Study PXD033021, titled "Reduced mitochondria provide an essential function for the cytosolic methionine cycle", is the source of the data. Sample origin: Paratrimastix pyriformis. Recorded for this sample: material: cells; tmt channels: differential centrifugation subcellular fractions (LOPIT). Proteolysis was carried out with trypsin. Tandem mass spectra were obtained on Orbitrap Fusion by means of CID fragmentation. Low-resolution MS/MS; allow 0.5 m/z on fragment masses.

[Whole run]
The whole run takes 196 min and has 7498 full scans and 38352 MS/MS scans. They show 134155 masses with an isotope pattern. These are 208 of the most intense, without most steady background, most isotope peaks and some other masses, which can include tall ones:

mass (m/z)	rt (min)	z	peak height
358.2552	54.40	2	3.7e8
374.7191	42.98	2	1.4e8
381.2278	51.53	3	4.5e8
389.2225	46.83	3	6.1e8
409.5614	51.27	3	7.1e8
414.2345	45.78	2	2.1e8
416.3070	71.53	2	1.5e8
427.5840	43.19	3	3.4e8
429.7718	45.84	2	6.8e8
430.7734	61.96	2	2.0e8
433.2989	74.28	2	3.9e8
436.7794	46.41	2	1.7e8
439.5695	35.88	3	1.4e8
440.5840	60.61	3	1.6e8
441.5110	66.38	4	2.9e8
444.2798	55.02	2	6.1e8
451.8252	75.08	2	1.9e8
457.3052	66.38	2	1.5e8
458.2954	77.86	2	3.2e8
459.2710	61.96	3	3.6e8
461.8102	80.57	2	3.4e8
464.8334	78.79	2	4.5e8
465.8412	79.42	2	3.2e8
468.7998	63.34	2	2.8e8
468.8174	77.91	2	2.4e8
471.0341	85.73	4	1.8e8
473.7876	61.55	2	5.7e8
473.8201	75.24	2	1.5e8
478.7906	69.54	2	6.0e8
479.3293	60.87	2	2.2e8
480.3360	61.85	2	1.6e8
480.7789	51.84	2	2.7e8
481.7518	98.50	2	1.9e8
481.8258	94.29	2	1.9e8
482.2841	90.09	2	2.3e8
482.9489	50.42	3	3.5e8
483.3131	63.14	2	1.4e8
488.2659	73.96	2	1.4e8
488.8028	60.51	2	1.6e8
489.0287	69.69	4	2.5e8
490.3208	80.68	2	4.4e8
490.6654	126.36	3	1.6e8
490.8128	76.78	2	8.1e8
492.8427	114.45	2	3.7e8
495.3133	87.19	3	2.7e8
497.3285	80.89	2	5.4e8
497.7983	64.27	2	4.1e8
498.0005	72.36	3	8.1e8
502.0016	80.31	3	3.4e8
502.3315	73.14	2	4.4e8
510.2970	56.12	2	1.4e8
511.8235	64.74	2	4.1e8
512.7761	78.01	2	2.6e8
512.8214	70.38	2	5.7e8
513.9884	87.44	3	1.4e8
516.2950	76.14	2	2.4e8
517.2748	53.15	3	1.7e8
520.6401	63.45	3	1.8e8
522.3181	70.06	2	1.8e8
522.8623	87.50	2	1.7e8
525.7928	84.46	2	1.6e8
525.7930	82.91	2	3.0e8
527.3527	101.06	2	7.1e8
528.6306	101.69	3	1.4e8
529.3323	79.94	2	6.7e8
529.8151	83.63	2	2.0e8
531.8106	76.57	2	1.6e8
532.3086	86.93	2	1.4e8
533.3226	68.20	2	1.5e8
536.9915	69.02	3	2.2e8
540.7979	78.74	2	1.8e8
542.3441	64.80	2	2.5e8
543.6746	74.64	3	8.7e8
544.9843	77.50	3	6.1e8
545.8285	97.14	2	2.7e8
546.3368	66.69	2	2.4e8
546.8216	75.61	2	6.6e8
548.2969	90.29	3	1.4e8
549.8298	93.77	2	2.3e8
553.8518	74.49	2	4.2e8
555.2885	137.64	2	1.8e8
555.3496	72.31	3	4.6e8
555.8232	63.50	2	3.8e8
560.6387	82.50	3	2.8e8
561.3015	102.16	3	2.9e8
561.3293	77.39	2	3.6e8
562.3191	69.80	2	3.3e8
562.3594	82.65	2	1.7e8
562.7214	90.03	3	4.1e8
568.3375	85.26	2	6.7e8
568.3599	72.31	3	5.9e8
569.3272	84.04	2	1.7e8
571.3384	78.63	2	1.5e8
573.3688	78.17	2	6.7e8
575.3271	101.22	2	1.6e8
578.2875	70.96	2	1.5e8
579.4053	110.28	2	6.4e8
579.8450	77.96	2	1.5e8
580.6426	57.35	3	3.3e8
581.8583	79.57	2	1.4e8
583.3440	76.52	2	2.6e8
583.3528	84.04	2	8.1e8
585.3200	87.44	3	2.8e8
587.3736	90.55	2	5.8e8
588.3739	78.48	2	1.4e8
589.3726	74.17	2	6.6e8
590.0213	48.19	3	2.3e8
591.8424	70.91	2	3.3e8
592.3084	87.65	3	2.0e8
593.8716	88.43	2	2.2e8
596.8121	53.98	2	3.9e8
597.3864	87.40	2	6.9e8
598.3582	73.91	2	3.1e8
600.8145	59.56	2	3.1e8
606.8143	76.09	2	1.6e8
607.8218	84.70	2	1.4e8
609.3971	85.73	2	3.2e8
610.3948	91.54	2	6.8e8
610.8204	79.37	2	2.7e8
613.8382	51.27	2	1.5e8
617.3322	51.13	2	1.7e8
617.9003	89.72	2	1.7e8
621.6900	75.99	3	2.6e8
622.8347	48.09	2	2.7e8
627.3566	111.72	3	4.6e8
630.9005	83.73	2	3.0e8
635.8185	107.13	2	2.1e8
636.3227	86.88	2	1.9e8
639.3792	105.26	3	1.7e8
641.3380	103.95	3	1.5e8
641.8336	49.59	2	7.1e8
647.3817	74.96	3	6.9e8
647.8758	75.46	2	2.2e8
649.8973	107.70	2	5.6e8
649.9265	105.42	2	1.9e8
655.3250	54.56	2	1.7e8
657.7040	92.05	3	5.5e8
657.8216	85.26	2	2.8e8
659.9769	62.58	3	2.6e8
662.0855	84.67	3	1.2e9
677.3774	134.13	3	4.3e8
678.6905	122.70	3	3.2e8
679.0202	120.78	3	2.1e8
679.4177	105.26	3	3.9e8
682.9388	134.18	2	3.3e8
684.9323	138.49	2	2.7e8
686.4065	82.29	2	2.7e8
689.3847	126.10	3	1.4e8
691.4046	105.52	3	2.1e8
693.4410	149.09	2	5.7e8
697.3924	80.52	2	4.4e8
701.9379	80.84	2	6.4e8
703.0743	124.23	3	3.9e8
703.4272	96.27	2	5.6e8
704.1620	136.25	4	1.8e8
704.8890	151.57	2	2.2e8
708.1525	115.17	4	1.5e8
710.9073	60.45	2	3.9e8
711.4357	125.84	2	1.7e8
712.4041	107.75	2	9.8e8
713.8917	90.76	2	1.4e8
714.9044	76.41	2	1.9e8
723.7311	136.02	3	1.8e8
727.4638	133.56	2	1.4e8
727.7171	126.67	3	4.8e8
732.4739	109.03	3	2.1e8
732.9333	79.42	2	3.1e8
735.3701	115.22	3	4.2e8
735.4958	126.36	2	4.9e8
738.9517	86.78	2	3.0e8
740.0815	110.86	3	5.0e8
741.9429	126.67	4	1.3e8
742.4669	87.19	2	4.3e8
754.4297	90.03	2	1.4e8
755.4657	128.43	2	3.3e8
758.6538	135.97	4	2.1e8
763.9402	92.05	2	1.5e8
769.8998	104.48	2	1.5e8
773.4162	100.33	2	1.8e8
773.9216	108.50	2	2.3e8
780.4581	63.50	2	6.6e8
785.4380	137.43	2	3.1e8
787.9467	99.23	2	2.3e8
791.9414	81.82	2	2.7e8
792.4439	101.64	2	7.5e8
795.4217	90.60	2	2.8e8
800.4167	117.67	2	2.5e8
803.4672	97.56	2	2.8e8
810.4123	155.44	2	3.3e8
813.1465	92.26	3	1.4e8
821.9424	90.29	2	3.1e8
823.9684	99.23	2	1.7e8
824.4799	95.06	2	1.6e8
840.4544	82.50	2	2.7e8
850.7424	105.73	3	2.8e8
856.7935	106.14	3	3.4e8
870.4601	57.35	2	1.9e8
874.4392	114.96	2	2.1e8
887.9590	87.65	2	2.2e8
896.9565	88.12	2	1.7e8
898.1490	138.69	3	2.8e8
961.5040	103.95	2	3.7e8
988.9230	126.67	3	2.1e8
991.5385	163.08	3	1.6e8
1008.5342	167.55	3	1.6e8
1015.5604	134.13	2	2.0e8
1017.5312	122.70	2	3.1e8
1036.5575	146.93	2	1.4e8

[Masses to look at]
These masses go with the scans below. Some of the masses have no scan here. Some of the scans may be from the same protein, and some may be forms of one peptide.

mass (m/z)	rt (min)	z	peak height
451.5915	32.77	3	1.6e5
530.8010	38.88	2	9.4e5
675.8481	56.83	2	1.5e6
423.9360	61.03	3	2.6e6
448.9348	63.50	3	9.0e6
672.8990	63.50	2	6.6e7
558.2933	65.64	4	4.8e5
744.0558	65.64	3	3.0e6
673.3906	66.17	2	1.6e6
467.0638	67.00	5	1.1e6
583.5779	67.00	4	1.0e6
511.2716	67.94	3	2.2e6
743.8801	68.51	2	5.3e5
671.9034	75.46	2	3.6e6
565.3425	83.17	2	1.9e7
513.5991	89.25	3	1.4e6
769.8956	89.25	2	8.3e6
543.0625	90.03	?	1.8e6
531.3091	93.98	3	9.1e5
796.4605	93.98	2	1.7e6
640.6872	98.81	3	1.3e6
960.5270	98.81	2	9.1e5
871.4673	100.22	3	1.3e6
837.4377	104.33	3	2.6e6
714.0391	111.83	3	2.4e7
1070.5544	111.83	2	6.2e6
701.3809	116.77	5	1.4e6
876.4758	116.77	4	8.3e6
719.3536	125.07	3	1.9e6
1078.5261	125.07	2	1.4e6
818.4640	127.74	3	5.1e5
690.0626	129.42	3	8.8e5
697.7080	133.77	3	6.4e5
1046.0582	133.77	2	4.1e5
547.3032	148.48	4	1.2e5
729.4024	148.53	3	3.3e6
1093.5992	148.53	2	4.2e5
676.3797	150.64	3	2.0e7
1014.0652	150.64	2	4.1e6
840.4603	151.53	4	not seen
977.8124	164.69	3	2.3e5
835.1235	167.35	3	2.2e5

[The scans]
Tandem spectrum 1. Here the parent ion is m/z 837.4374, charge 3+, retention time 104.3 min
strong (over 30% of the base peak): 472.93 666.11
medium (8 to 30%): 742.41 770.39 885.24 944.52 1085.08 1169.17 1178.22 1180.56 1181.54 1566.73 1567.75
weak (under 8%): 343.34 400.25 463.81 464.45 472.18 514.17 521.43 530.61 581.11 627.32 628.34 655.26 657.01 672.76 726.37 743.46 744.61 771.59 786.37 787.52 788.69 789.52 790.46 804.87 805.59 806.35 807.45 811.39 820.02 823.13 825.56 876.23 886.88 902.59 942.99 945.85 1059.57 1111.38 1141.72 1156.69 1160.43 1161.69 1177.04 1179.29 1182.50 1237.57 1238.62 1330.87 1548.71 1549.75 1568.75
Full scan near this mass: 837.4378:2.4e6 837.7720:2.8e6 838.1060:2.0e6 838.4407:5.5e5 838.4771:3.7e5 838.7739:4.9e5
Ions assigned: 944.52 [y6], 472.93 [y6++], 666.11 [y10++], 885.24 [y13++], 343.34 [b1], 400.25 [b2], 627.32 [b5], 742.41 [b6], 902.59 [b7], 1180.56 [b9], 1237.57 [b10], 1566.73 [b13], 657.01 [y10-H2O++], 628.34 [b5 13C], 743.46 [b6 13C], 1181.54 [b9 13C], 1238.62 [b10 13C], 1567.75 [b13 13C]
Suggested sequence: (+229.16)-IGGGIDC(+57.02)YDGLTDPTK(+229.16)VDR, 99%
Source protein: YgeY family selenium metabolism-linked hydrolase (PAPYR_7431, A0ABQ8UGZ3)

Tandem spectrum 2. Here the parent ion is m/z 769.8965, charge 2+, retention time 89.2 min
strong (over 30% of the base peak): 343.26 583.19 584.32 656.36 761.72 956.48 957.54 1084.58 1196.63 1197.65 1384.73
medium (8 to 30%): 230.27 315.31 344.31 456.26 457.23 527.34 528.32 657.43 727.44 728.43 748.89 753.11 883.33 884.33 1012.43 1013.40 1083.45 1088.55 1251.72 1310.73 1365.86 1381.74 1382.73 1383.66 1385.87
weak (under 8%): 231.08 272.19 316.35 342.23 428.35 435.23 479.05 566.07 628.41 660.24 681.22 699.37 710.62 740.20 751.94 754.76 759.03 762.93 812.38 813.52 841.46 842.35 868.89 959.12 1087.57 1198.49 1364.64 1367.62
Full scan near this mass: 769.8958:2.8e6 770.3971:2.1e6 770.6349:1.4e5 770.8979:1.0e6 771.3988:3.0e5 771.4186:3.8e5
Ions assigned: 583.19 [y4], 812.38 [y6], 883.33 [y7], 1012.43 [y8], 1083.45 [y9], 1196.63 [y10], 343.26 [b1], 456.26 [b2], 527.34 [b3], 656.36 [b4], 727.44 [b5], 841.46 [b6], 956.48 [b7], 1087.57 [b8], 1364.64 [b10], 272.19 [y2-NH3], 435.23 [y3-NH3], 681.22 [y5-NH3], 315.31 [a1], 428.35 [a2], 628.41 [a4], 699.37 [a5], 761.72 [p-NH3++]
Suggested sequence: (+229.16)-IIAEANDMYNR, 99%
Source protein: YgeY family selenium metabolism-linked hydrolase (PAPYR_7431, A0ABQ8UGZ3)

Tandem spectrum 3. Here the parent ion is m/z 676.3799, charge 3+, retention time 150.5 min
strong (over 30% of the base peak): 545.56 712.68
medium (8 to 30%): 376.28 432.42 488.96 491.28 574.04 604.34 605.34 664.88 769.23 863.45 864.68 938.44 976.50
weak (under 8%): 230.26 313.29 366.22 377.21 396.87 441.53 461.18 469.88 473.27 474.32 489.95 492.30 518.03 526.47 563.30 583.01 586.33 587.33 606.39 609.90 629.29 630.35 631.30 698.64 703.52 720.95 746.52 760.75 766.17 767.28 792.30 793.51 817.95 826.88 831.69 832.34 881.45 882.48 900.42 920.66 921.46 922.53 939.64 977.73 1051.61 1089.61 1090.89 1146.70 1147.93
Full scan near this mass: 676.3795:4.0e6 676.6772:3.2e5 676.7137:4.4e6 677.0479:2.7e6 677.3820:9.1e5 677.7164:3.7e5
Ions assigned: 376.28 [y1], 491.28 [y2], 604.34 [y3], 767.28 [y4], 881.45 [y5], 938.44 [y6], 469.88 [y6++], 1051.61 [y7], 526.47 [y7++], 629.29 [b4], 792.30 [b5], 863.45 [b6], 976.50 [b7], 488.96 [b7++], 1089.61 [b8], 545.56 [b8++], 712.68 [b11++], 769.23 [b12++], 473.27 [y2-H2O], 586.33 [y3-H2O], 921.46 [y6-NH3], 703.52 [b11-H2O++], 432.42 [b6++ or y5-H2O++], 574.04 [b9++ or y8-H2O++], 377.21 [y1 13C], 474.32 [y2-H2O 13C], 492.30 [y2 13C], 587.33 [y3-H2O 13C], 605.34 [y3 13C], 882.48 [y5 13C], 922.53 [y6-NH3 13C]
Suggested sequence: (+229.16)-ADNVYALLGNYLDK(+229.16), 99%
Source protein: Uncharacterized protein (PAPYR_5081, A0ABQ8UQP4)

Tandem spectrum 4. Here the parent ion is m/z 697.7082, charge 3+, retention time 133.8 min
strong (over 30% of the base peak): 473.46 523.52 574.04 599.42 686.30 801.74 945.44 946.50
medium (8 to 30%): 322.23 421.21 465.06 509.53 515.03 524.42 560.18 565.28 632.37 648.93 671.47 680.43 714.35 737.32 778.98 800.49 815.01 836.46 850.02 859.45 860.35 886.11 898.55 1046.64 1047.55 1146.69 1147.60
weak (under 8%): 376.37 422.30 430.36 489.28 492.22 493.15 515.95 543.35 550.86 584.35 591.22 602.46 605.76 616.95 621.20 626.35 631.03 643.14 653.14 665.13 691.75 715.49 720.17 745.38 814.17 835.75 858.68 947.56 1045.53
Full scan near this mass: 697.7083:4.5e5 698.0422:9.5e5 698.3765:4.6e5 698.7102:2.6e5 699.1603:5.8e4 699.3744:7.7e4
Ions assigned: 322.23 [y2], 421.21 [y3], 492.22 [y4], 591.22 [y5], 945.44 [y8], 473.46 [y8++], 1046.64 [y9], 616.95 [y10++], 745.38 [b5], 859.45 [b6], 1045.53 [b7], 1146.69 [b8], 574.04 [b8++], 800.49 [b12++], 515.03 [y9-H2O++], 778.98 [y13-H2O++], 489.28 [a3], 602.46 [a4], 523.52 [y9++ or b7++], 422.30 [y3 13C], 946.50 [y8 13C], 1047.55 [y9 13C], 1147.60 [b8 13C]
Suggested sequence: (+229.16)-SVTLDNWTPEQVAVFR, 98%
Source protein: Zinc finger protein (PAPYR_801, A0ABQ8UUI6)

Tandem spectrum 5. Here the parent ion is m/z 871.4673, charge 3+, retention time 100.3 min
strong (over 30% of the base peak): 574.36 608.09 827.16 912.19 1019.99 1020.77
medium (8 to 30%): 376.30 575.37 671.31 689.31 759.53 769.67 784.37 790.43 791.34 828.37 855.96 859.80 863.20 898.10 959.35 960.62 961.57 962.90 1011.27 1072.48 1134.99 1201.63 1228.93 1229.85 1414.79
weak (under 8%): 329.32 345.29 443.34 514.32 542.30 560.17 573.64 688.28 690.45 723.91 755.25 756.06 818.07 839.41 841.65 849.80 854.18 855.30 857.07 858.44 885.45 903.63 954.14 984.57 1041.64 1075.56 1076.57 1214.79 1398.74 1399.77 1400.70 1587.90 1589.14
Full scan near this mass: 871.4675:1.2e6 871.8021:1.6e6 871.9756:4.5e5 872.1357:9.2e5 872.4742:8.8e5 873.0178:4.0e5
Ions assigned: 376.30 [y1], 574.36 [y3], 689.31 [y4], 790.43 [y5], 960.62 [y7], 1075.56 [y8], 1398.74 [y10], 1134.99 [y17++], 1214.79 [b8], 608.09 [b8++], 769.67 [b10++], 827.16 [b11++], 912.19 [b13++], 962.90 [b14++], 1019.99 [b15++], 671.31 [y4-H2O], 885.45 [y6-H2O], 818.07 [b11-H2O++], 1011.27 [b15-H2O++], 575.37 [y3 13C], 690.45 [y4 13C], 791.34 [y5 13C], 961.57 [y7 13C], 1076.57 [y8 13C], 1399.77 [y10 13C]
Suggested sequence: (+229.16)-DK(+229.16)IGGGIDC(+57.02)YDGLTDPTK(+229.16), 99%
Source protein: YgeY family selenium metabolism-linked hydrolase (PAPYR_7431, A0ABQ8UGZ3)

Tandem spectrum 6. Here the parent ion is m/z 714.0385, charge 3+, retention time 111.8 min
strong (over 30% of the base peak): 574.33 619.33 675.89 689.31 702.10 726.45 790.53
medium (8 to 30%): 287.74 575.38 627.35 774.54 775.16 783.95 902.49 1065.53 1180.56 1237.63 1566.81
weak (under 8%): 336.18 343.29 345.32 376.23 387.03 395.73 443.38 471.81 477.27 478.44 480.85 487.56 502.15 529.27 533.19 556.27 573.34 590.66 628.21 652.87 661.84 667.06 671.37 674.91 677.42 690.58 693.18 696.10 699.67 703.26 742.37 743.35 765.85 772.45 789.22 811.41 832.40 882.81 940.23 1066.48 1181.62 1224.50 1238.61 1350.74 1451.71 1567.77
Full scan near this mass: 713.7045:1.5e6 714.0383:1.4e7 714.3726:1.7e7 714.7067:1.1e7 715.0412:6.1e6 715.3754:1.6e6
Against scan 1, this peptide measures about 370.20 Da lighter. The peaks in common include that scan's b1, b5, b6, b7, b9, b10 and b13. Moved by the same mass, divided by the ion's charge: scan 1's y6 to 574.33 (y3 here), y6++ to 287.74 (y3++ here), y10++ to 480.85 (y7++ here).
Ions assigned: 376.23 [y1], 477.27 [y2], 574.33 [y3], 287.74 [y3++], 689.31 [y4], 345.32 [y4++], 790.53 [y5], 395.73 [y5++], 480.85 [y7++], 343.29 [b1], 627.35 [b5], 742.37 [b6], 902.49 [b7], 1065.53 [b8], 533.19 [b8++], 1180.56 [b9], 590.66 [b9++], 1237.63 [b10], 619.33 [b10++], 1350.74 [b11], 675.89 [b11++], 1451.71 [b12], 726.45 [b12++], 1566.81 [b13], 783.95 [b13++], 832.40 [b14++], 556.27 [y3-H2O], 671.37 [y4-H2O], 772.45 [y5-H2O], 775.16 [b13-H2O++], 478.44 [y2 13C], 575.38 [y3 13C], 628.21 [b5 13C], 743.35 [b6 13C], 1066.48 [b8 13C], 1181.62 [b9 13C], 1567.77 [b13 13C]
Suggested sequence: (+229.16)-IGGGIDC(+57.02)YDGLTDPTK(+229.16), 99%
Source protein: YgeY family selenium metabolism-linked hydrolase (PAPYR_7431, A0ABQ8UGZ3)

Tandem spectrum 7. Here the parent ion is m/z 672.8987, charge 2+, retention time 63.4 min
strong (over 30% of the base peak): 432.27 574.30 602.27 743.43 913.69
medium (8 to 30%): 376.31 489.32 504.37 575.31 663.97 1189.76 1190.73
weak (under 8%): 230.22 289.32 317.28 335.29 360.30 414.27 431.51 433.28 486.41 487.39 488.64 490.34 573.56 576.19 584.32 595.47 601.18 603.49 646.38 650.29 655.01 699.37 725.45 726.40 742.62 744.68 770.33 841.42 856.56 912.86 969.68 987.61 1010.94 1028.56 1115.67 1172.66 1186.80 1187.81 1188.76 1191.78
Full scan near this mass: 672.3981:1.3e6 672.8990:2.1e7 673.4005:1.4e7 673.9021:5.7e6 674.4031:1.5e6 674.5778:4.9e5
Ions assigned: 376.31 [y1], 504.37 [y2], 646.38 [y4], 743.43 [y5], 856.56 [y6], 913.69 [y7], 1028.56 [y8], 317.28 [b1], 432.27 [b2], 489.32 [b3], 602.27 [b4], 699.37 [b5], 770.33 [b6], 841.42 [b7], 969.68 [b8], 574.30 [a4], 663.97 [p-H2O++], 433.28 [b2 13C], 490.34 [b3 13C]
Suggested sequence: (+229.16)-SDGIPAAQK(+229.16), 99%
Source protein: YgeY family selenium metabolism-linked hydrolase (PAPYR_7431, A0ABQ8UGZ3)

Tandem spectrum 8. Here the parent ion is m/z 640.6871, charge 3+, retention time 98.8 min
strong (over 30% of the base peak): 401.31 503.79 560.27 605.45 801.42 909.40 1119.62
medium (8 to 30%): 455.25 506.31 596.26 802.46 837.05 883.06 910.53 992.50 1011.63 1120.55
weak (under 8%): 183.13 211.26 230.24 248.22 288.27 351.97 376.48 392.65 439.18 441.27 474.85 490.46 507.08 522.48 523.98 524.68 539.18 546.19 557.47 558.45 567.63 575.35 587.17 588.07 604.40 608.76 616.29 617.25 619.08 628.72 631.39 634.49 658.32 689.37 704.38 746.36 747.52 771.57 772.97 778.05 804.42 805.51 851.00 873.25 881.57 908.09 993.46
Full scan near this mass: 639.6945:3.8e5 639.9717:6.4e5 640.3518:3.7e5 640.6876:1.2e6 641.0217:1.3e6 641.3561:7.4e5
Ions assigned: 376.48 [y1], 490.46 [y2], 605.45 [y3], 704.38 [y4], 801.42 [y5], 401.31 [y5++], 1011.63 [y7], 506.31 [y7++], 588.07 [y8++], 689.37 [b5], 746.36 [b6], 909.40 [b7], 455.25 [b7++], 503.79 [b8++], 1119.62 [b9], 560.27 [b9++], 772.97 [b13++], 747.52 [b6 13C], 910.53 [b7 13C], 1120.55 [b9 13C]
Suggested sequence: (+229.16)-STDGVGYPIPVDNK(+229.16), 99%
Source protein: YgeY family selenium metabolism-linked hydrolase (PAPYR_7431, A0ABQ8UGZ3)

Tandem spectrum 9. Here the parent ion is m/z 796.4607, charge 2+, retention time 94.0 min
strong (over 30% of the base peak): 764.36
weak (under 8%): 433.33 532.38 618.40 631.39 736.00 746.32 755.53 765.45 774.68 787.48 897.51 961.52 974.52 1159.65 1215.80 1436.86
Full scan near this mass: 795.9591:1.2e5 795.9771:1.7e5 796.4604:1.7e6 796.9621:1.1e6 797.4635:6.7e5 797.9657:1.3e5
Ions assigned: 433.33 [y2], 532.38 [y3], 631.39 [y4], 618.40 [b3], 961.52 [b6], 1159.65 [b8], 787.48 [p-H2O++]
Suggested sequence: (+229.16)-M(+15.99)QIEVDVVGK(+229.16), 90%
Source protein: YgeY family selenium metabolism-linked hydrolase (PAPYR_7431, A0ABQ8UGZ3)

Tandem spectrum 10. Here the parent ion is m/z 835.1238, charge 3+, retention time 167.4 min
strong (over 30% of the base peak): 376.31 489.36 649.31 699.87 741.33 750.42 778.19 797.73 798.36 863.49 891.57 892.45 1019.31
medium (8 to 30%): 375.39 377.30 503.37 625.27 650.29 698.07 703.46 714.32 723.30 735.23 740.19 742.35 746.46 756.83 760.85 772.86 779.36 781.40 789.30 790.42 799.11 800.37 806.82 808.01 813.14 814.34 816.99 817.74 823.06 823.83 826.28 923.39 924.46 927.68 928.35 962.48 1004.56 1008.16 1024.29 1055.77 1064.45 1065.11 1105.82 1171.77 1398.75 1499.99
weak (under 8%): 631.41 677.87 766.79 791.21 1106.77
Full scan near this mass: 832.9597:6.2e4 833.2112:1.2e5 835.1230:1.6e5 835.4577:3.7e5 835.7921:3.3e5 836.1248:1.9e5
Ions assigned: 376.31 [y1], 489.36 [y2], 649.31 [y3], 778.19 [y4], 891.57 [y5], 1004.56 [y6], 1105.82 [y7], 503.37 [b3], 723.30 [b5], 923.39 [b7], 1024.29 [b8], 1398.75 [b11], 699.87 [b11++], 750.42 [b12++], 806.82 [b13++], 863.49 [b14++], 928.35 [b15++], 1008.16 [b16++], 1064.45 [b17++], 631.41 [y3-H2O], 741.33 [b12-H2O++], 1055.77 [b17-H2O++], 377.30 [y1 13C], 650.29 [y3 13C], 779.36 [y4 13C], 892.45 [y5 13C], 924.46 [b7 13C], 1106.77 [y7 13C]
Suggested sequence: (+229.16)-DASYGLSTFNLTILEC(+57.02)LK(+229.16), 99%
Source protein: protein-tyrosine-phosphatase (PAPYR_5070, A0ABQ8UNW3)

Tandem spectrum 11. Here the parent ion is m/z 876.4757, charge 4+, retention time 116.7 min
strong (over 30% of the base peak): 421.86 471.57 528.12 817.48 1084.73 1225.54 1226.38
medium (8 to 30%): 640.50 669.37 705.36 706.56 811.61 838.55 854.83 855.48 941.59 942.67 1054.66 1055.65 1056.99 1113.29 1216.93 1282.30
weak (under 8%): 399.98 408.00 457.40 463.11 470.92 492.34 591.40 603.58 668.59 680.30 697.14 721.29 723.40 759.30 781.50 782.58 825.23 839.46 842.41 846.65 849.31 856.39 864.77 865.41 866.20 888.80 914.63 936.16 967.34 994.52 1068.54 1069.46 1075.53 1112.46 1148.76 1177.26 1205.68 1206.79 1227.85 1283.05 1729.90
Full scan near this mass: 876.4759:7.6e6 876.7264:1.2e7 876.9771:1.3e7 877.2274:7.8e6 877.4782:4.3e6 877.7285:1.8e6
Ions assigned: 680.30 [y4], 781.50 [y5], 967.34 [y7], 1068.54 [y8], 1205.68 [y9], 914.63 [y15++], 1112.46 [y19++], 1225.54 [y22++], 817.48 [y22+++], 854.83 [y23+++], 492.34 [b2], 591.40 [b3], 705.36 [b4], 842.41 [b5], 421.86 [b5++], 941.59 [b6], 471.57 [b6++], 1054.66 [b7], 528.12 [b7++], 640.50 [b10++], 669.37 [b11++], 838.55 [y6 or b14++], 1055.65 [b7 13C], 1069.46 [y8 13C]
Suggested sequence: (+229.16)-YVVNHVLPGAGPEIVPDVVIHTEGTGC(+57.02)SK(+229.16), 99%
Source protein: YgeY family selenium metabolism-linked hydrolase (PAPYR_7431, A0ABQ8UGZ3)

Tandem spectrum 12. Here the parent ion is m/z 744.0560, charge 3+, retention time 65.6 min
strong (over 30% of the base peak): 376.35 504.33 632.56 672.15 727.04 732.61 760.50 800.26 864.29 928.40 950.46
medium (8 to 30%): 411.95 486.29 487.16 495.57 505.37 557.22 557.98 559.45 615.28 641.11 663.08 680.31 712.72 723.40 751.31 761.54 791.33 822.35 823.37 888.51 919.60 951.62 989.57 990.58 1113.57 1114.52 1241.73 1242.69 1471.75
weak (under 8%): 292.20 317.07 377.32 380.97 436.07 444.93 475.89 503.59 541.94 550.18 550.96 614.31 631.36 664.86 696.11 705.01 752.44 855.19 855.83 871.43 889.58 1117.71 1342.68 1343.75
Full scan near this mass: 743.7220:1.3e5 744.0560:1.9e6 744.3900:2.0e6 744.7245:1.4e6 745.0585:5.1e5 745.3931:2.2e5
Ions assigned: 376.35 [y1], 504.33 [y2], 632.56 [y3], 760.50 [y4], 380.97 [y4++], 888.51 [y5], 444.93 [y5++], 989.57 [y6], 495.57 [y6++], 1117.71 [y7], 559.45 [y7++], 641.11 [y8++], 705.01 [y9++], 680.31 [b4], 751.31 [b5], 822.35 [b6], 411.95 [b6++], 950.46 [b7], 475.89 [b7++], 1113.57 [b8], 557.22 [b8++], 1241.73 [b9], 1342.68 [b10], 672.15 [b10++], 800.26 [b12++], 864.29 [b13++], 928.40 [b14++], 614.31 [y3-H2O], 871.43 [y5-NH3], 696.11 [y9-H2O++], 663.08 [b10-H2O++], 727.04 [b11-H2O++], 723.40 [a5], 486.29 [y2-H2O or y6-H2O++], 377.32 [y1 13C], 505.37 [y2 13C], 752.44 [b5 13C], 761.54 [y4 13C], 823.37 [b6 13C], 889.58 [y5 13C], 951.62 [b7 13C], 990.58 [y6 13C], 1114.52 [b8 13C], 1242.69 [b9 13C]
Suggested sequence: (+229.16)-ASEYAAQYQTQQQQK(+229.16), 99%
Source protein: Nicotinic receptor-associated protein 1 (PAPYR_5258, A0ABQ8UIB4)

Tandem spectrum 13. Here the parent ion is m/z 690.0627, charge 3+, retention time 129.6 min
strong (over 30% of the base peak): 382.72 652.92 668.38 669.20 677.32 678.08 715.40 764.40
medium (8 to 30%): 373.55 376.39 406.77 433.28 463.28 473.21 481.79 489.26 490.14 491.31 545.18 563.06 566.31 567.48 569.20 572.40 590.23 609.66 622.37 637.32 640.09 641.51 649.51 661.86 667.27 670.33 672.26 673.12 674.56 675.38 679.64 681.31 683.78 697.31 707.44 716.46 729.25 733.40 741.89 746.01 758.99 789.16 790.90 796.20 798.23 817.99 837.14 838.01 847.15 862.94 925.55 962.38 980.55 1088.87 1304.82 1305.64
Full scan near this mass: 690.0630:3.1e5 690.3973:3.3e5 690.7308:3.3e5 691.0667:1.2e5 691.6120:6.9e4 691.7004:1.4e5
Ions assigned: 376.39 [y1], 566.31 [y2], 667.27 [y3], 764.40 [y4], 382.72 [y4++], 433.28 [y5++], 980.55 [y6], 572.40 [y7++], 677.32 [y9++], 715.40 [b5], 925.55 [b7], 463.28 [b7++], 1304.82 [b10], 652.92 [b10++], 847.15 [b13++], 668.38 [y9-H2O++], 838.01 [b13-H2O++], 716.46 [b5 13C], 1305.64 [b10 13C]
Suggested sequence: (+229.16)-VTVSVPLYDTPTW(+3.99)K(+229.16), 90%
Source protein: YgeY family selenium metabolism-linked hydrolase (PAPYR_7431, A0ABQ8UGZ3)

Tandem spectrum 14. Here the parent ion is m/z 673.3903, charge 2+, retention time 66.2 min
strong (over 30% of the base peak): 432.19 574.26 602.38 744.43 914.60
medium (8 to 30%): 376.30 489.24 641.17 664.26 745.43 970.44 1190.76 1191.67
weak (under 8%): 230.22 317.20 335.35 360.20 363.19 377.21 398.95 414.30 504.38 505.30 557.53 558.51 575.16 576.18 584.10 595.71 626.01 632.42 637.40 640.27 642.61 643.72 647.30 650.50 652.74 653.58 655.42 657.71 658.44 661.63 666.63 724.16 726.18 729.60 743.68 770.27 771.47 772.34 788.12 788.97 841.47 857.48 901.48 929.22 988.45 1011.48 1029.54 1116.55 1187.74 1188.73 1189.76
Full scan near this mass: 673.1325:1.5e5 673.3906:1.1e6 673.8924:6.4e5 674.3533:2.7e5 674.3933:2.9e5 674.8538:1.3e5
Relative to scan 7, the neutral mass is about 0.98 Da heavier. The peaks in common include that scan's b1, b2, b3, b4, b6, b7 and y1.
Ions assigned: 376.30 [y1], 505.30 [y2], 647.30 [y4], 744.43 [y5], 857.48 [y6], 914.60 [y7], 1029.54 [y8], 317.20 [b1], 432.19 [b2], 489.24 [b3], 602.38 [b4], 770.27 [b6], 841.47 [b7], 970.44 [b8], 1011.48 [y8-H2O], 414.30 [b2-H2O], 664.26 [p-H2O++], 377.21 [y1 13C], 745.43 [y5 13C]
Suggested sequence: (+229.16)-SDGIPAAQ(+0.98)K(+229.16), 99%
Source protein: YgeY family selenium metabolism-linked hydrolase (PAPYR_7431, A0ABQ8UGZ3)

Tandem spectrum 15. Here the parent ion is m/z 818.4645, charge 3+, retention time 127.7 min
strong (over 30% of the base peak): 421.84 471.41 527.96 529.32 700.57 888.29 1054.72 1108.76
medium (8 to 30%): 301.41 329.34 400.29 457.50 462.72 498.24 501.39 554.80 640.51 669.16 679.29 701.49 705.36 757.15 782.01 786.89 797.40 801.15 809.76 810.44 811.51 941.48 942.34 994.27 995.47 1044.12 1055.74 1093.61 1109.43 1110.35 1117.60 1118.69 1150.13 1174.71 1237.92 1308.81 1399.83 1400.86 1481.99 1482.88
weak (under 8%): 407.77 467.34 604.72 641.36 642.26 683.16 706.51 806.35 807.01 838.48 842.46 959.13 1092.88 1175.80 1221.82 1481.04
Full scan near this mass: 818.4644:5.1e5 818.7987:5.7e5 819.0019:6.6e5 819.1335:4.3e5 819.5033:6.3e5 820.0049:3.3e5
Relative to scan 11, this peptide measures about 1049.50 Da lighter. Recurring here: scan 11's b5, b5++, b6, b6++, b7, b7++, b10++ and b11++. Moved by the same mass, divided by the ion's charge: scan 11's y22++ to 700.57 (y14++ here).
Ions assigned: 467.34 [y4], 679.29 [y6], 1117.60 [y10], 1174.71 [y11], 1399.83 [y14], 700.57 [y14++], 757.15 [y15++], 806.35 [y16++], 705.36 [b4], 842.46 [b5], 421.84 [b5++], 941.48 [b6], 471.41 [b6++], 1054.72 [b7], 527.96 [b7++], 604.72 [b9++], 640.51 [b10++], 669.16 [b11++], 782.01 [b13++], 838.48 [b14++], 888.29 [b15++], 994.27 [b17++], 1093.61 [b19++], 1150.13 [b20++], 706.51 [b4 13C], 942.34 [b6 13C], 1055.74 [b7 13C], 1175.80 [y11 13C]
Suggested sequence: (+229.16)-YVVNHVLPGAGPEIVPDVVIH, 99%
Source protein: YgeY family selenium metabolism-linked hydrolase (PAPYR_7431, A0ABQ8UGZ3)

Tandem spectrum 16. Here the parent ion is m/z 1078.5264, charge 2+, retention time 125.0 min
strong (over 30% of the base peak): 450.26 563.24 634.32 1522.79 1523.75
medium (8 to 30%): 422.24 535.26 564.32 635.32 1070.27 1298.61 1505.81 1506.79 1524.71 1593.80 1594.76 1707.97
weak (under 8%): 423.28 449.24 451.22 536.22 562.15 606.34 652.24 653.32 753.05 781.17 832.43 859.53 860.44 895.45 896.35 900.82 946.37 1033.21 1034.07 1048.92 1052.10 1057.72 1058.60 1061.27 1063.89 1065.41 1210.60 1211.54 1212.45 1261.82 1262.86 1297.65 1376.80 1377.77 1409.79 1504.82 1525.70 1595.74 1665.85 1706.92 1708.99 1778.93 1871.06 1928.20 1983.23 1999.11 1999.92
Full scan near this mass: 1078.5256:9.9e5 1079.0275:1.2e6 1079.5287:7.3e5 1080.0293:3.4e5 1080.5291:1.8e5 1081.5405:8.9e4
Ions assigned: 652.24 [y5], 895.45 [y7], 1210.60 [y9], 1297.65 [y10], 1522.79 [y12], 1593.80 [y13], 1706.92 [y14], 450.26 [b2], 563.24 [b3], 634.32 [b4], 859.53 [b6], 946.37 [b7], 1261.82 [b9], 1505.81 [y12-NH3], 1057.72 [b8-H2O], 422.24 [a2], 535.26 [a3], 451.22 [b2 13C], 564.32 [b3 13C], 635.32 [b4 13C], 1211.54 [y9 13C], 1506.79 [y12-NH3 13C]
Suggested sequence: (+229.16)-GYLAPQSEWNEC(+57.02)LFGR, 99%
Source protein: YgeY family selenium metabolism-linked hydrolase (PAPYR_7431, A0ABQ8UGZ3)

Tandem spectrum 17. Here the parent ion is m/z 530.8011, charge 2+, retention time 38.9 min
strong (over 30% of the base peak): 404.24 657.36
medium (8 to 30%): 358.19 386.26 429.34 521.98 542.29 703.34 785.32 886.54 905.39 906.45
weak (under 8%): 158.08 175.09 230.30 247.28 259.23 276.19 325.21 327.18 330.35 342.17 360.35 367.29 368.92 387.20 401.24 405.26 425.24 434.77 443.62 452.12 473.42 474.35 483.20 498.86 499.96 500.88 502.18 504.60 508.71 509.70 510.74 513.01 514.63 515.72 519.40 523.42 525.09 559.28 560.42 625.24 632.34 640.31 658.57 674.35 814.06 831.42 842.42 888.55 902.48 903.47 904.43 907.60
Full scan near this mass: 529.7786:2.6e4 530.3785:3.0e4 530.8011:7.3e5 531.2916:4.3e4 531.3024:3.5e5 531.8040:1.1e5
Ions assigned: 175.09 [y1], 276.19 [y2], 404.24 [y3], 632.34 [y5], 703.34 [y6], 358.19 [b1], 429.34 [b2], 542.29 [b3], 657.36 [b4], 785.32 [b5], 886.54 [b6], 386.26 [y3-H2O], 502.18 [y4-NH3], 330.35 [a1], 521.98 [p-H2O++], 405.26 [y3 13C]
Suggested sequence: (+229.16)-QALDQTR, 99%
Source protein: TRAF-type domain-containing protein (PAPYR_12312, A0ABQ8U6N4)

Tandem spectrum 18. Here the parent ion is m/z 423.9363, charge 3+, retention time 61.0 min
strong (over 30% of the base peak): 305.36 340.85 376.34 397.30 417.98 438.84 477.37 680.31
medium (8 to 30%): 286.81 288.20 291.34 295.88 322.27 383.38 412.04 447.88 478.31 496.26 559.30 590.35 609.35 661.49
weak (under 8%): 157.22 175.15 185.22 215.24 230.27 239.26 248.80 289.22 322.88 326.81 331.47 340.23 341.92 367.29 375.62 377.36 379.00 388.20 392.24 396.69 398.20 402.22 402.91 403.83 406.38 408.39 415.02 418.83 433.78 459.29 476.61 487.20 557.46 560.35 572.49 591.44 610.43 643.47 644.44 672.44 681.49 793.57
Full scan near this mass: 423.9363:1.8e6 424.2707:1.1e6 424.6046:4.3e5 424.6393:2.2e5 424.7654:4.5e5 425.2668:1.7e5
Ions assigned: 376.34 [y1], 477.37 [y2], 239.26 [y2++], 590.35 [y3], 295.88 [y3++], 661.49 [y4], 367.29 [b1], 496.26 [b2], 248.80 [b2++], 609.35 [b3], 305.36 [b3++], 680.31 [b4], 340.85 [b4++], 793.57 [b5], 397.30 [b5++], 447.88 [b6++], 643.47 [y4-H2O], 322.27 [y4-H2O++], 438.84 [b6-H2O++], 417.98 [p-H2O+++], 377.36 [y1 13C], 478.31 [y2 13C], 591.44 [y3 13C], 610.43 [b3 13C], 644.44 [y4-H2O 13C], 681.49 [b4 13C]
Suggested sequence: (+229.16)-HELALTK(+229.16), 99%
Source protein: TRAF-type domain-containing protein (PAPYR_12312, A0ABQ8U6N4)

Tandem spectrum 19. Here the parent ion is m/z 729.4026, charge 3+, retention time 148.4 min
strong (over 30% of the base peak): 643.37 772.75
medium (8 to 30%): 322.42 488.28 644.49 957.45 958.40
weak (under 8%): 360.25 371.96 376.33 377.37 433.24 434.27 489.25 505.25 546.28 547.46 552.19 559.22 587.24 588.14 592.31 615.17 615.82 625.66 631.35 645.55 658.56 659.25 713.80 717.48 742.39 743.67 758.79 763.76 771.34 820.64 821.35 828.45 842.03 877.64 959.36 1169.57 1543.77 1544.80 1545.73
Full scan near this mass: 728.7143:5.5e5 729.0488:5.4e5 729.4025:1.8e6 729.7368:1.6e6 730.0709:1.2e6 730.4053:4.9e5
Ions assigned: 433.24 [y2], 546.28 [y3], 643.37 [y4], 322.42 [y4++], 742.39 [y5], 371.96 [y5++], 615.82 [y9++], 559.22 [b3], 771.34 [b5], 957.45 [b6], 1169.57 [b8], 659.25 [b9++], 1543.77 [b11], 772.75 [b11++], 434.27 [y2 13C], 547.46 [y3 13C], 644.49 [y4 13C], 958.40 [b6 13C]
Suggested sequence: (+229.16)-TLDPDWPDFQVPLGK(+229.16), 99%
Source protein: Nicotinic receptor-associated protein 1 (PAPYR_5258, A0ABQ8UIB4)

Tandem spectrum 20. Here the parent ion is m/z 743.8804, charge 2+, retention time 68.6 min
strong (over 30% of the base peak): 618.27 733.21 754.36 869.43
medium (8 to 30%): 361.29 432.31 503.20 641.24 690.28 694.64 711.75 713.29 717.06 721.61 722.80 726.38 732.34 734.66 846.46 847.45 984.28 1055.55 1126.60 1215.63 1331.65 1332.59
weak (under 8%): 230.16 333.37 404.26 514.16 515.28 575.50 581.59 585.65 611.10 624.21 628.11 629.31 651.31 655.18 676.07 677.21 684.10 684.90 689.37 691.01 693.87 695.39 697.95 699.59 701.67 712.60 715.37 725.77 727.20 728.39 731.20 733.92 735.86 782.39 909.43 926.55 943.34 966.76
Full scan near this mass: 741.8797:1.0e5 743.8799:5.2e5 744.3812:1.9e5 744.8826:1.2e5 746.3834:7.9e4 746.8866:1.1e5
Ions assigned: 641.24 [y6], 754.36 [y7], 869.43 [y8], 984.28 [y9], 1055.55 [y10], 1126.60 [y11], 361.29 [b1], 432.31 [b2], 503.20 [b3], 618.27 [b4], 733.21 [b5], 846.46 [b6], 943.34 [b7], 1215.63 [b10], 624.21 [y6-NH3], 715.37 [b5-H2O], 333.37 [a1], 404.26 [a2], 734.66 [p-H2O++], 847.45 [b6 13C]
Suggested sequence: (+229.16)-MAADDIPASNPR, 99%
Source protein: Uncharacterized protein (PAPYR_5081, A0ABQ8UQP4)

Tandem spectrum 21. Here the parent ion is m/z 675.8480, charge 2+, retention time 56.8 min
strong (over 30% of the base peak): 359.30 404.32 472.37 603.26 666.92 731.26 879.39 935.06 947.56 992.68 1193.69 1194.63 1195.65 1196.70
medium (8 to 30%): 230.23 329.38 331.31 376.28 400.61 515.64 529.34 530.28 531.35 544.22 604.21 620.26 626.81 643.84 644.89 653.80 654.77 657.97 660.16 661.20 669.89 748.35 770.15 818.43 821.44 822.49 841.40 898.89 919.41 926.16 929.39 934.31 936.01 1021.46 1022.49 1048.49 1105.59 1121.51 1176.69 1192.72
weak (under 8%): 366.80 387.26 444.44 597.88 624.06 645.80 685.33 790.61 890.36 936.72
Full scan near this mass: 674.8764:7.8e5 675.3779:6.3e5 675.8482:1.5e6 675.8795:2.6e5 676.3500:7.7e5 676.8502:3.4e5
Ions assigned: 404.32 [y4], 620.26 [y6], 748.35 [y7], 879.39 [y8], 992.68 [y9], 359.30 [b1], 472.37 [b2], 603.26 [b3], 731.26 [b4], 818.43 [b5], 947.56 [b6], 1048.49 [b7], 1105.59 [b8], 1176.69 [b9], 387.26 [y4-NH3], 929.39 [b6-H2O], 331.31 [a1], 444.44 [a2], 790.61 [a5], 666.92 [p-H2O++], 604.21 [b3 13C]
Suggested sequence: (+229.16)-ELMQSETGAR, 99%
Source protein: TRAF-type domain-containing protein (PAPYR_12312, A0ABQ8U6N4)

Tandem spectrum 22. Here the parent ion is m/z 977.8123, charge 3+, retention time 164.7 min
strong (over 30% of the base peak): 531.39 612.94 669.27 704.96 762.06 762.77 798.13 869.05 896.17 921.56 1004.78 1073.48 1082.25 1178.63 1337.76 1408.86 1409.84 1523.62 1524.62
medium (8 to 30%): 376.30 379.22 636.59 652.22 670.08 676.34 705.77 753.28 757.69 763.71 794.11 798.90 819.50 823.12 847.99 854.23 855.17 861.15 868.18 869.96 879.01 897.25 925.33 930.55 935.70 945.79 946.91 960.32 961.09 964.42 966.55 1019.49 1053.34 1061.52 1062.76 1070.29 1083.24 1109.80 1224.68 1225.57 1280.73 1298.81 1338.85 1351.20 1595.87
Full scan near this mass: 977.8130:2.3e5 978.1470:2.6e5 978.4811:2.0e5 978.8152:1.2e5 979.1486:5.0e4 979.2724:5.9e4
Ions assigned: 379.22 [y3], 652.22 [y5], 896.17 [y7], 1082.25 [y8], 1523.62 [y12], 762.06 [y12++], 798.13 [y13++], 854.23 [y14++], 935.70 [y15++], 964.42 [y16++], 676.34 [b4], 1061.52 [b8], 531.39 [b8++], 1224.68 [b9], 612.94 [b9++], 1337.76 [b10], 1408.86 [b11], 704.96 [b11++], 861.15 [b14++], 925.33 [b15++], 753.28 [b12++ or y12-H2O++], 897.25 [y7 13C], 1083.24 [y8 13C], 1338.85 [b10 13C], 1409.84 [b11 13C]
Suggested sequence: (+229.16)-AFLDSQLGYLAPQSEWN(+0.98)EC(+57.02)LFGR, 95%
Source protein: YgeY family selenium metabolism-linked hydrolase (PAPYR_7431, A0ABQ8UGZ3)

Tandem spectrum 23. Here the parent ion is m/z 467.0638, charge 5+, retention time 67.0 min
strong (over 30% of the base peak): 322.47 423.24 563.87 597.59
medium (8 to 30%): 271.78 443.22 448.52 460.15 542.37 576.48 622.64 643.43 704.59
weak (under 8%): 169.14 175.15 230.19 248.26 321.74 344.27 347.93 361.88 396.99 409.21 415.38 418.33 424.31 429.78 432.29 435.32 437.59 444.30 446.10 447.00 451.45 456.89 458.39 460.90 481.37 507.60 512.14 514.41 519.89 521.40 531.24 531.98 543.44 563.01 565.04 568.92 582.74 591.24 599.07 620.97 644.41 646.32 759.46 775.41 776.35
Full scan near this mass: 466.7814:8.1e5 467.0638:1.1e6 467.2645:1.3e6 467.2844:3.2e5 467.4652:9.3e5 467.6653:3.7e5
Ions assigned: 704.59 [y13++], 563.87 [y16+++], 597.59 [y17+++], 344.27 [b1], 443.22 [b2], 542.37 [b3], 271.78 [b3++], 643.43 [b4], 322.47 [b4++], 514.41 [a3], 444.30 [b2 13C], 543.44 [b3 13C], 644.41 [b4 13C]
Suggested sequence: (+229.16)-NVVTPAIPAGHVEAPHSIHR, 99%
Source protein: YgeY family selenium metabolism-linked hydrolase (PAPYR_7431, A0ABQ8UGZ3)

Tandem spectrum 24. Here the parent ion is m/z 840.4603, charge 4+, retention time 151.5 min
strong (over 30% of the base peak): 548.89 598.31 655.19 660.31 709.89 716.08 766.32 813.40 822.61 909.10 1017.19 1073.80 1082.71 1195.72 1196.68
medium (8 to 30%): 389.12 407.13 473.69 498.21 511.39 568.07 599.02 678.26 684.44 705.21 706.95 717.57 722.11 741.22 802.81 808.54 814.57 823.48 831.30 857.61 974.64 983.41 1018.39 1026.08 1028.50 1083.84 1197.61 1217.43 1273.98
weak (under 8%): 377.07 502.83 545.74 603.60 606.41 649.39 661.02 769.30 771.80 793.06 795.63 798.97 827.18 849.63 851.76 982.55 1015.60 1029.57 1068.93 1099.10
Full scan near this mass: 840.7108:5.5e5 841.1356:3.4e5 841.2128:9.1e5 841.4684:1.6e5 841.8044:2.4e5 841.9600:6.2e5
Ions assigned: 389.12 [y3], 716.08 [y6], 813.40 [y7], 407.13 [y7++], 983.41 [y9], 1195.72 [y11], 598.31 [y11++], 771.80 [y14++], 498.21 [b7++], 660.31 [b11++], 709.89 [b12++], 766.32 [b13++], 851.76 [b15++], 909.10 [b16++], 982.55 [b17++], 1026.08 [b18++], 1082.71 [b19++], 1217.43 [b22++], 1273.98 [b23++], 1017.19 [b18-H2O++], 1073.80 [b19-H2O++], 814.57 [y7 13C], 1196.68 [y11 13C]
Suggested sequence: (+229.16)-VAHAC(+57.02)LNPGGIVILGDFSIPDGLPQAQLTR, 99%
Source protein: Uncharacterized protein (PAPYR_5081, A0ABQ8UQP4)

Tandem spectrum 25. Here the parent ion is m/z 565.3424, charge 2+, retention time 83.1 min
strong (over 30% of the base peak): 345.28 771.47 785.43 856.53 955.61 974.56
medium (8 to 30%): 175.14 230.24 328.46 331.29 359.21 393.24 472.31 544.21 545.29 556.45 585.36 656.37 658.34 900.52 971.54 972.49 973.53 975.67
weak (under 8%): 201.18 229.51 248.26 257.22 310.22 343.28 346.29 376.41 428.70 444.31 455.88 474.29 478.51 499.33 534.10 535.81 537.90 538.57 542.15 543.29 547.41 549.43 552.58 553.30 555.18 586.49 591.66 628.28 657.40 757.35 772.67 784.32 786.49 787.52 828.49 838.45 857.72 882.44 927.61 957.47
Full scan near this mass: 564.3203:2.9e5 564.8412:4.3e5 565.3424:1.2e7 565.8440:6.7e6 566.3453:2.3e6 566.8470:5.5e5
Ions assigned: 175.14 [y1], 345.28 [y3], 474.29 [y4], 545.29 [y5], 658.34 [y6], 771.47 [y7], 359.21 [b1], 472.31 [b2], 585.36 [b3], 656.37 [b4], 785.43 [b5], 856.53 [b6], 955.61 [b7], 257.22 [y2-NH3], 331.29 [a1], 444.31 [a2], 927.61 [a7], 556.45 [p-H2O++], 586.49 [b3 13C], 657.40 [b4 13C], 786.49 [b5 13C], 857.72 [b6 13C]
Suggested sequence: (+229.16)-EILAEAVR, 99%
Source protein: YgeY family selenium metabolism-linked hydrolase (PAPYR_7431, A0ABQ8UGZ3)

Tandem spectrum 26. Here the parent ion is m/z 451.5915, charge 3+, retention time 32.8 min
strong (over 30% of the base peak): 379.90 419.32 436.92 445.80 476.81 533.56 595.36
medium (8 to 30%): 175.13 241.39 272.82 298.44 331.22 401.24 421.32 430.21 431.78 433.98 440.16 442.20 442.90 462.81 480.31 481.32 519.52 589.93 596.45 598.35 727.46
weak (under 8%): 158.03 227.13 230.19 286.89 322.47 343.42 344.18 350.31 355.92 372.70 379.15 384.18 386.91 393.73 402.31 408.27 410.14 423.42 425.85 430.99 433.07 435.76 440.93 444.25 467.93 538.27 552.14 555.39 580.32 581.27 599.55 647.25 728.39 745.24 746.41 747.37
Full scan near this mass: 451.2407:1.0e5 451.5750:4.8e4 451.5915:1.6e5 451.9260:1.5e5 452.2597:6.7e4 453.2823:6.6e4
Ions assigned: 175.13 [y1], 401.24 [y3], 538.27 [y4], 595.36 [y5], 298.44 [y5++], 379.90 [b5++], 408.27 [b6++], 476.81 [b7++], 533.56 [b8++], 589.93 [b9++], 445.80 [p-H2O+++], 402.31 [y3 13C], 596.45 [y5 13C]
Suggested sequence: (+229.16)-RGEADGHIIR, 99%
Source protein: Uncharacterized protein (PAPYR_1356, A0ABQ8UTL2)

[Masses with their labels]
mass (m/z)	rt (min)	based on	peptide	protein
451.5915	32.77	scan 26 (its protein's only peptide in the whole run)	(+229.16)-RGEADGHIIR	Uncharacterized protein (A0ABQ8UTL2) (rests on one peptide)
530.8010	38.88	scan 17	(+229.16)-QALDQTR	TRAF-type domain-containing protein (A0ABQ8U6N4)
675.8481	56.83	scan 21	(+229.16)-ELMQSETGAR	TRAF-type domain-containing protein (A0ABQ8U6N4)
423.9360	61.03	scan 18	(+229.16)-HELALTK(+229.16)	TRAF-type domain-containing protein (A0ABQ8U6N4)
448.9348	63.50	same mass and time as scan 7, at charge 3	(+229.16)-SDGIPAAQK(+229.16)	YgeY family selenium metabolism-linked hydrolase (A0ABQ8UGZ3)
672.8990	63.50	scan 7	(+229.16)-SDGIPAAQK(+229.16)	YgeY family selenium metabolism-linked hydrolase (A0ABQ8UGZ3)
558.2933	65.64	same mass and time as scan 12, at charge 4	(+229.16)-ASEYAAQYQTQQQQK(+229.16)	Nicotinic receptor-associated protein 1 (A0ABQ8UIB4)
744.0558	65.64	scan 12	(+229.16)-ASEYAAQYQTQQQQK(+229.16)	Nicotinic receptor-associated protein 1 (A0ABQ8UIB4)
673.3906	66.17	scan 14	(+229.16)-SDGIPAAQ(+0.98)K(+229.16)	YgeY family selenium metabolism-linked hydrolase (A0ABQ8UGZ3)
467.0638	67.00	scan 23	(+229.16)-NVVTPAIPAGHVEAPHSIHR	YgeY family selenium metabolism-linked hydrolase (A0ABQ8UGZ3)
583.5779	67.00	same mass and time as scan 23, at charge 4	(+229.16)-NVVTPAIPAGHVEAPHSIHR	YgeY family selenium metabolism-linked hydrolase (A0ABQ8UGZ3)
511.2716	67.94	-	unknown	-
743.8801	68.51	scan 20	(+229.16)-MAADDIPASNPR	Uncharacterized protein (A0ABQ8UQP4)
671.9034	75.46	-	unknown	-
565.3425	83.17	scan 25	(+229.16)-EILAEAVR	YgeY family selenium metabolism-linked hydrolase (A0ABQ8UGZ3)
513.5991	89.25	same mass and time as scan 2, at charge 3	(+229.16)-IIAEANDMYNR	YgeY family selenium metabolism-linked hydrolase (A0ABQ8UGZ3)
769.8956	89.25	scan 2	(+229.16)-IIAEANDMYNR	YgeY family selenium metabolism-linked hydrolase (A0ABQ8UGZ3)
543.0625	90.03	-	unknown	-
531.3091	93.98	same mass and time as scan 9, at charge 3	(+229.16)-M(+15.99)QIEVDVVGK(+229.16)	YgeY family selenium metabolism-linked hydrolase (A0ABQ8UGZ3)
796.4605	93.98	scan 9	(+229.16)-M(+15.99)QIEVDVVGK(+229.16)	YgeY family selenium metabolism-linked hydrolase (A0ABQ8UGZ3)
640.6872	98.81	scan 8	(+229.16)-STDGVGYPIPVDNK(+229.16)	YgeY family selenium metabolism-linked hydrolase (A0ABQ8UGZ3)
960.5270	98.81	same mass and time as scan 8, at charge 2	(+229.16)-STDGVGYPIPVDNK(+229.16)	YgeY family selenium metabolism-linked hydrolase (A0ABQ8UGZ3)
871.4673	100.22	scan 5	(+229.16)-DK(+229.16)IGGGIDC(+57.02)YDGLTDPTK(+229.16)	YgeY family selenium metabolism-linked hydrolase (A0ABQ8UGZ3)
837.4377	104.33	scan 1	(+229.16)-IGGGIDC(+57.02)YDGLTDPTK(+229.16)VDR	YgeY family selenium metabolism-linked hydrolase (A0ABQ8UGZ3)
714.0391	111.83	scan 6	(+229.16)-IGGGIDC(+57.02)YDGLTDPTK(+229.16)	YgeY family selenium metabolism-linked hydrolase (A0ABQ8UGZ3)
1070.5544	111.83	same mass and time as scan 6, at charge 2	(+229.16)-IGGGIDC(+57.02)YDGLTDPTK(+229.16)	YgeY family selenium metabolism-linked hydrolase (A0ABQ8UGZ3)
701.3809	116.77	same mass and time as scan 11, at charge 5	(+229.16)-YVVNHVLPGAGPEIVPDVVIHTEGTGC(+57.02)SK(+229.16)	YgeY family selenium metabolism-linked hydrolase (A0ABQ8UGZ3)
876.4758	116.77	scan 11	(+229.16)-YVVNHVLPGAGPEIVPDVVIHTEGTGC(+57.02)SK(+229.16)	YgeY family selenium metabolism-linked hydrolase (A0ABQ8UGZ3)
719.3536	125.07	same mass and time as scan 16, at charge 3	(+229.16)-GYLAPQSEWNEC(+57.02)LFGR	YgeY family selenium metabolism-linked hydrolase (A0ABQ8UGZ3)
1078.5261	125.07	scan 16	(+229.16)-GYLAPQSEWNEC(+57.02)LFGR	YgeY family selenium metabolism-linked hydrolase (A0ABQ8UGZ3)
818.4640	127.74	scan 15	(+229.16)-YVVNHVLPGAGPEIVPDVVIH	YgeY family selenium metabolism-linked hydrolase (A0ABQ8UGZ3)
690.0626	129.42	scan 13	(+229.16)-VTVSVPLYDTPTW(+3.99)K(+229.16)	YgeY family selenium metabolism-linked hydrolase (A0ABQ8UGZ3)
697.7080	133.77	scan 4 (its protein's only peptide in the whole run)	(+229.16)-SVTLDNWTPEQVAVFR	Zinc finger protein (A0ABQ8UUI6) (rests on one peptide)
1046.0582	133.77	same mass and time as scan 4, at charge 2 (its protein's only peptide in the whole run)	(+229.16)-SVTLDNWTPEQVAVFR	Zinc finger protein (A0ABQ8UUI6) (rests on one peptide)
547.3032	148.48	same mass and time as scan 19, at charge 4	(+229.16)-TLDPDWPDFQVPLGK(+229.16)	Nicotinic receptor-associated protein 1 (A0ABQ8UIB4)
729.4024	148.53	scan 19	(+229.16)-TLDPDWPDFQVPLGK(+229.16)	Nicotinic receptor-associated protein 1 (A0ABQ8UIB4)
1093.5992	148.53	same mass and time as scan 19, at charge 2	(+229.16)-TLDPDWPDFQVPLGK(+229.16)	Nicotinic receptor-associated protein 1 (A0ABQ8UIB4)
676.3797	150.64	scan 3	(+229.16)-ADNVYALLGNYLDK(+229.16)	Uncharacterized protein (A0ABQ8UQP4)
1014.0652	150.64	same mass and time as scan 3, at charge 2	(+229.16)-ADNVYALLGNYLDK(+229.16)	Uncharacterized protein (A0ABQ8UQP4)
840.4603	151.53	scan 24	(+229.16)-VAHAC(+57.02)LNPGGIVILGDFSIPDGLPQAQLTR	Uncharacterized protein (A0ABQ8UQP4)
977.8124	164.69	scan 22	(+229.16)-AFLDSQLGYLAPQSEWN(+0.98)EC(+57.02)LFGR	YgeY family selenium metabolism-linked hydrolase (A0ABQ8UGZ3)
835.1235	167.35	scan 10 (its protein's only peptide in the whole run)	(+229.16)-DASYGLSTFNLTILEC(+57.02)LK(+229.16)	protein-tyrosine-phosphatase (A0ABQ8UNW3) (rests on one peptide)

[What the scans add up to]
- Scans 1, 2, 5, 6, 7, 8, 9, 11, 13, 14, 15, 16, 22, 23 and 25: 14 peptides of YgeY family selenium metabolism-linked hydrolase (PAPYR_7431, A0ABQ8UGZ3). These scans cover residues 20-27, 90-98, 119-162, 213-241, 255-264, 284-294, 365-378, 409-428 and 438-451 of its 519 residues.
- Scans 3, 20 and 24: 3 peptides of Uncharacterized protein (PAPYR_5081, A0ABQ8UQP4). These scans cover residues 23-36, 97-108 and 142-171 of its 235 residues.
- Scans 12 and 19: 2 peptides of Nicotinic receptor-associated protein 1 (PAPYR_5258, A0ABQ8UIB4). These scans cover residues 211-225 and 399-413 of its 572 residues.
- Scans 17, 18 and 21: 3 peptides of TRAF-type domain-containing protein (PAPYR_12312, A0ABQ8U6N4). These scans cover residues 198-207, 295-301 and 393-399 of its 702 residues.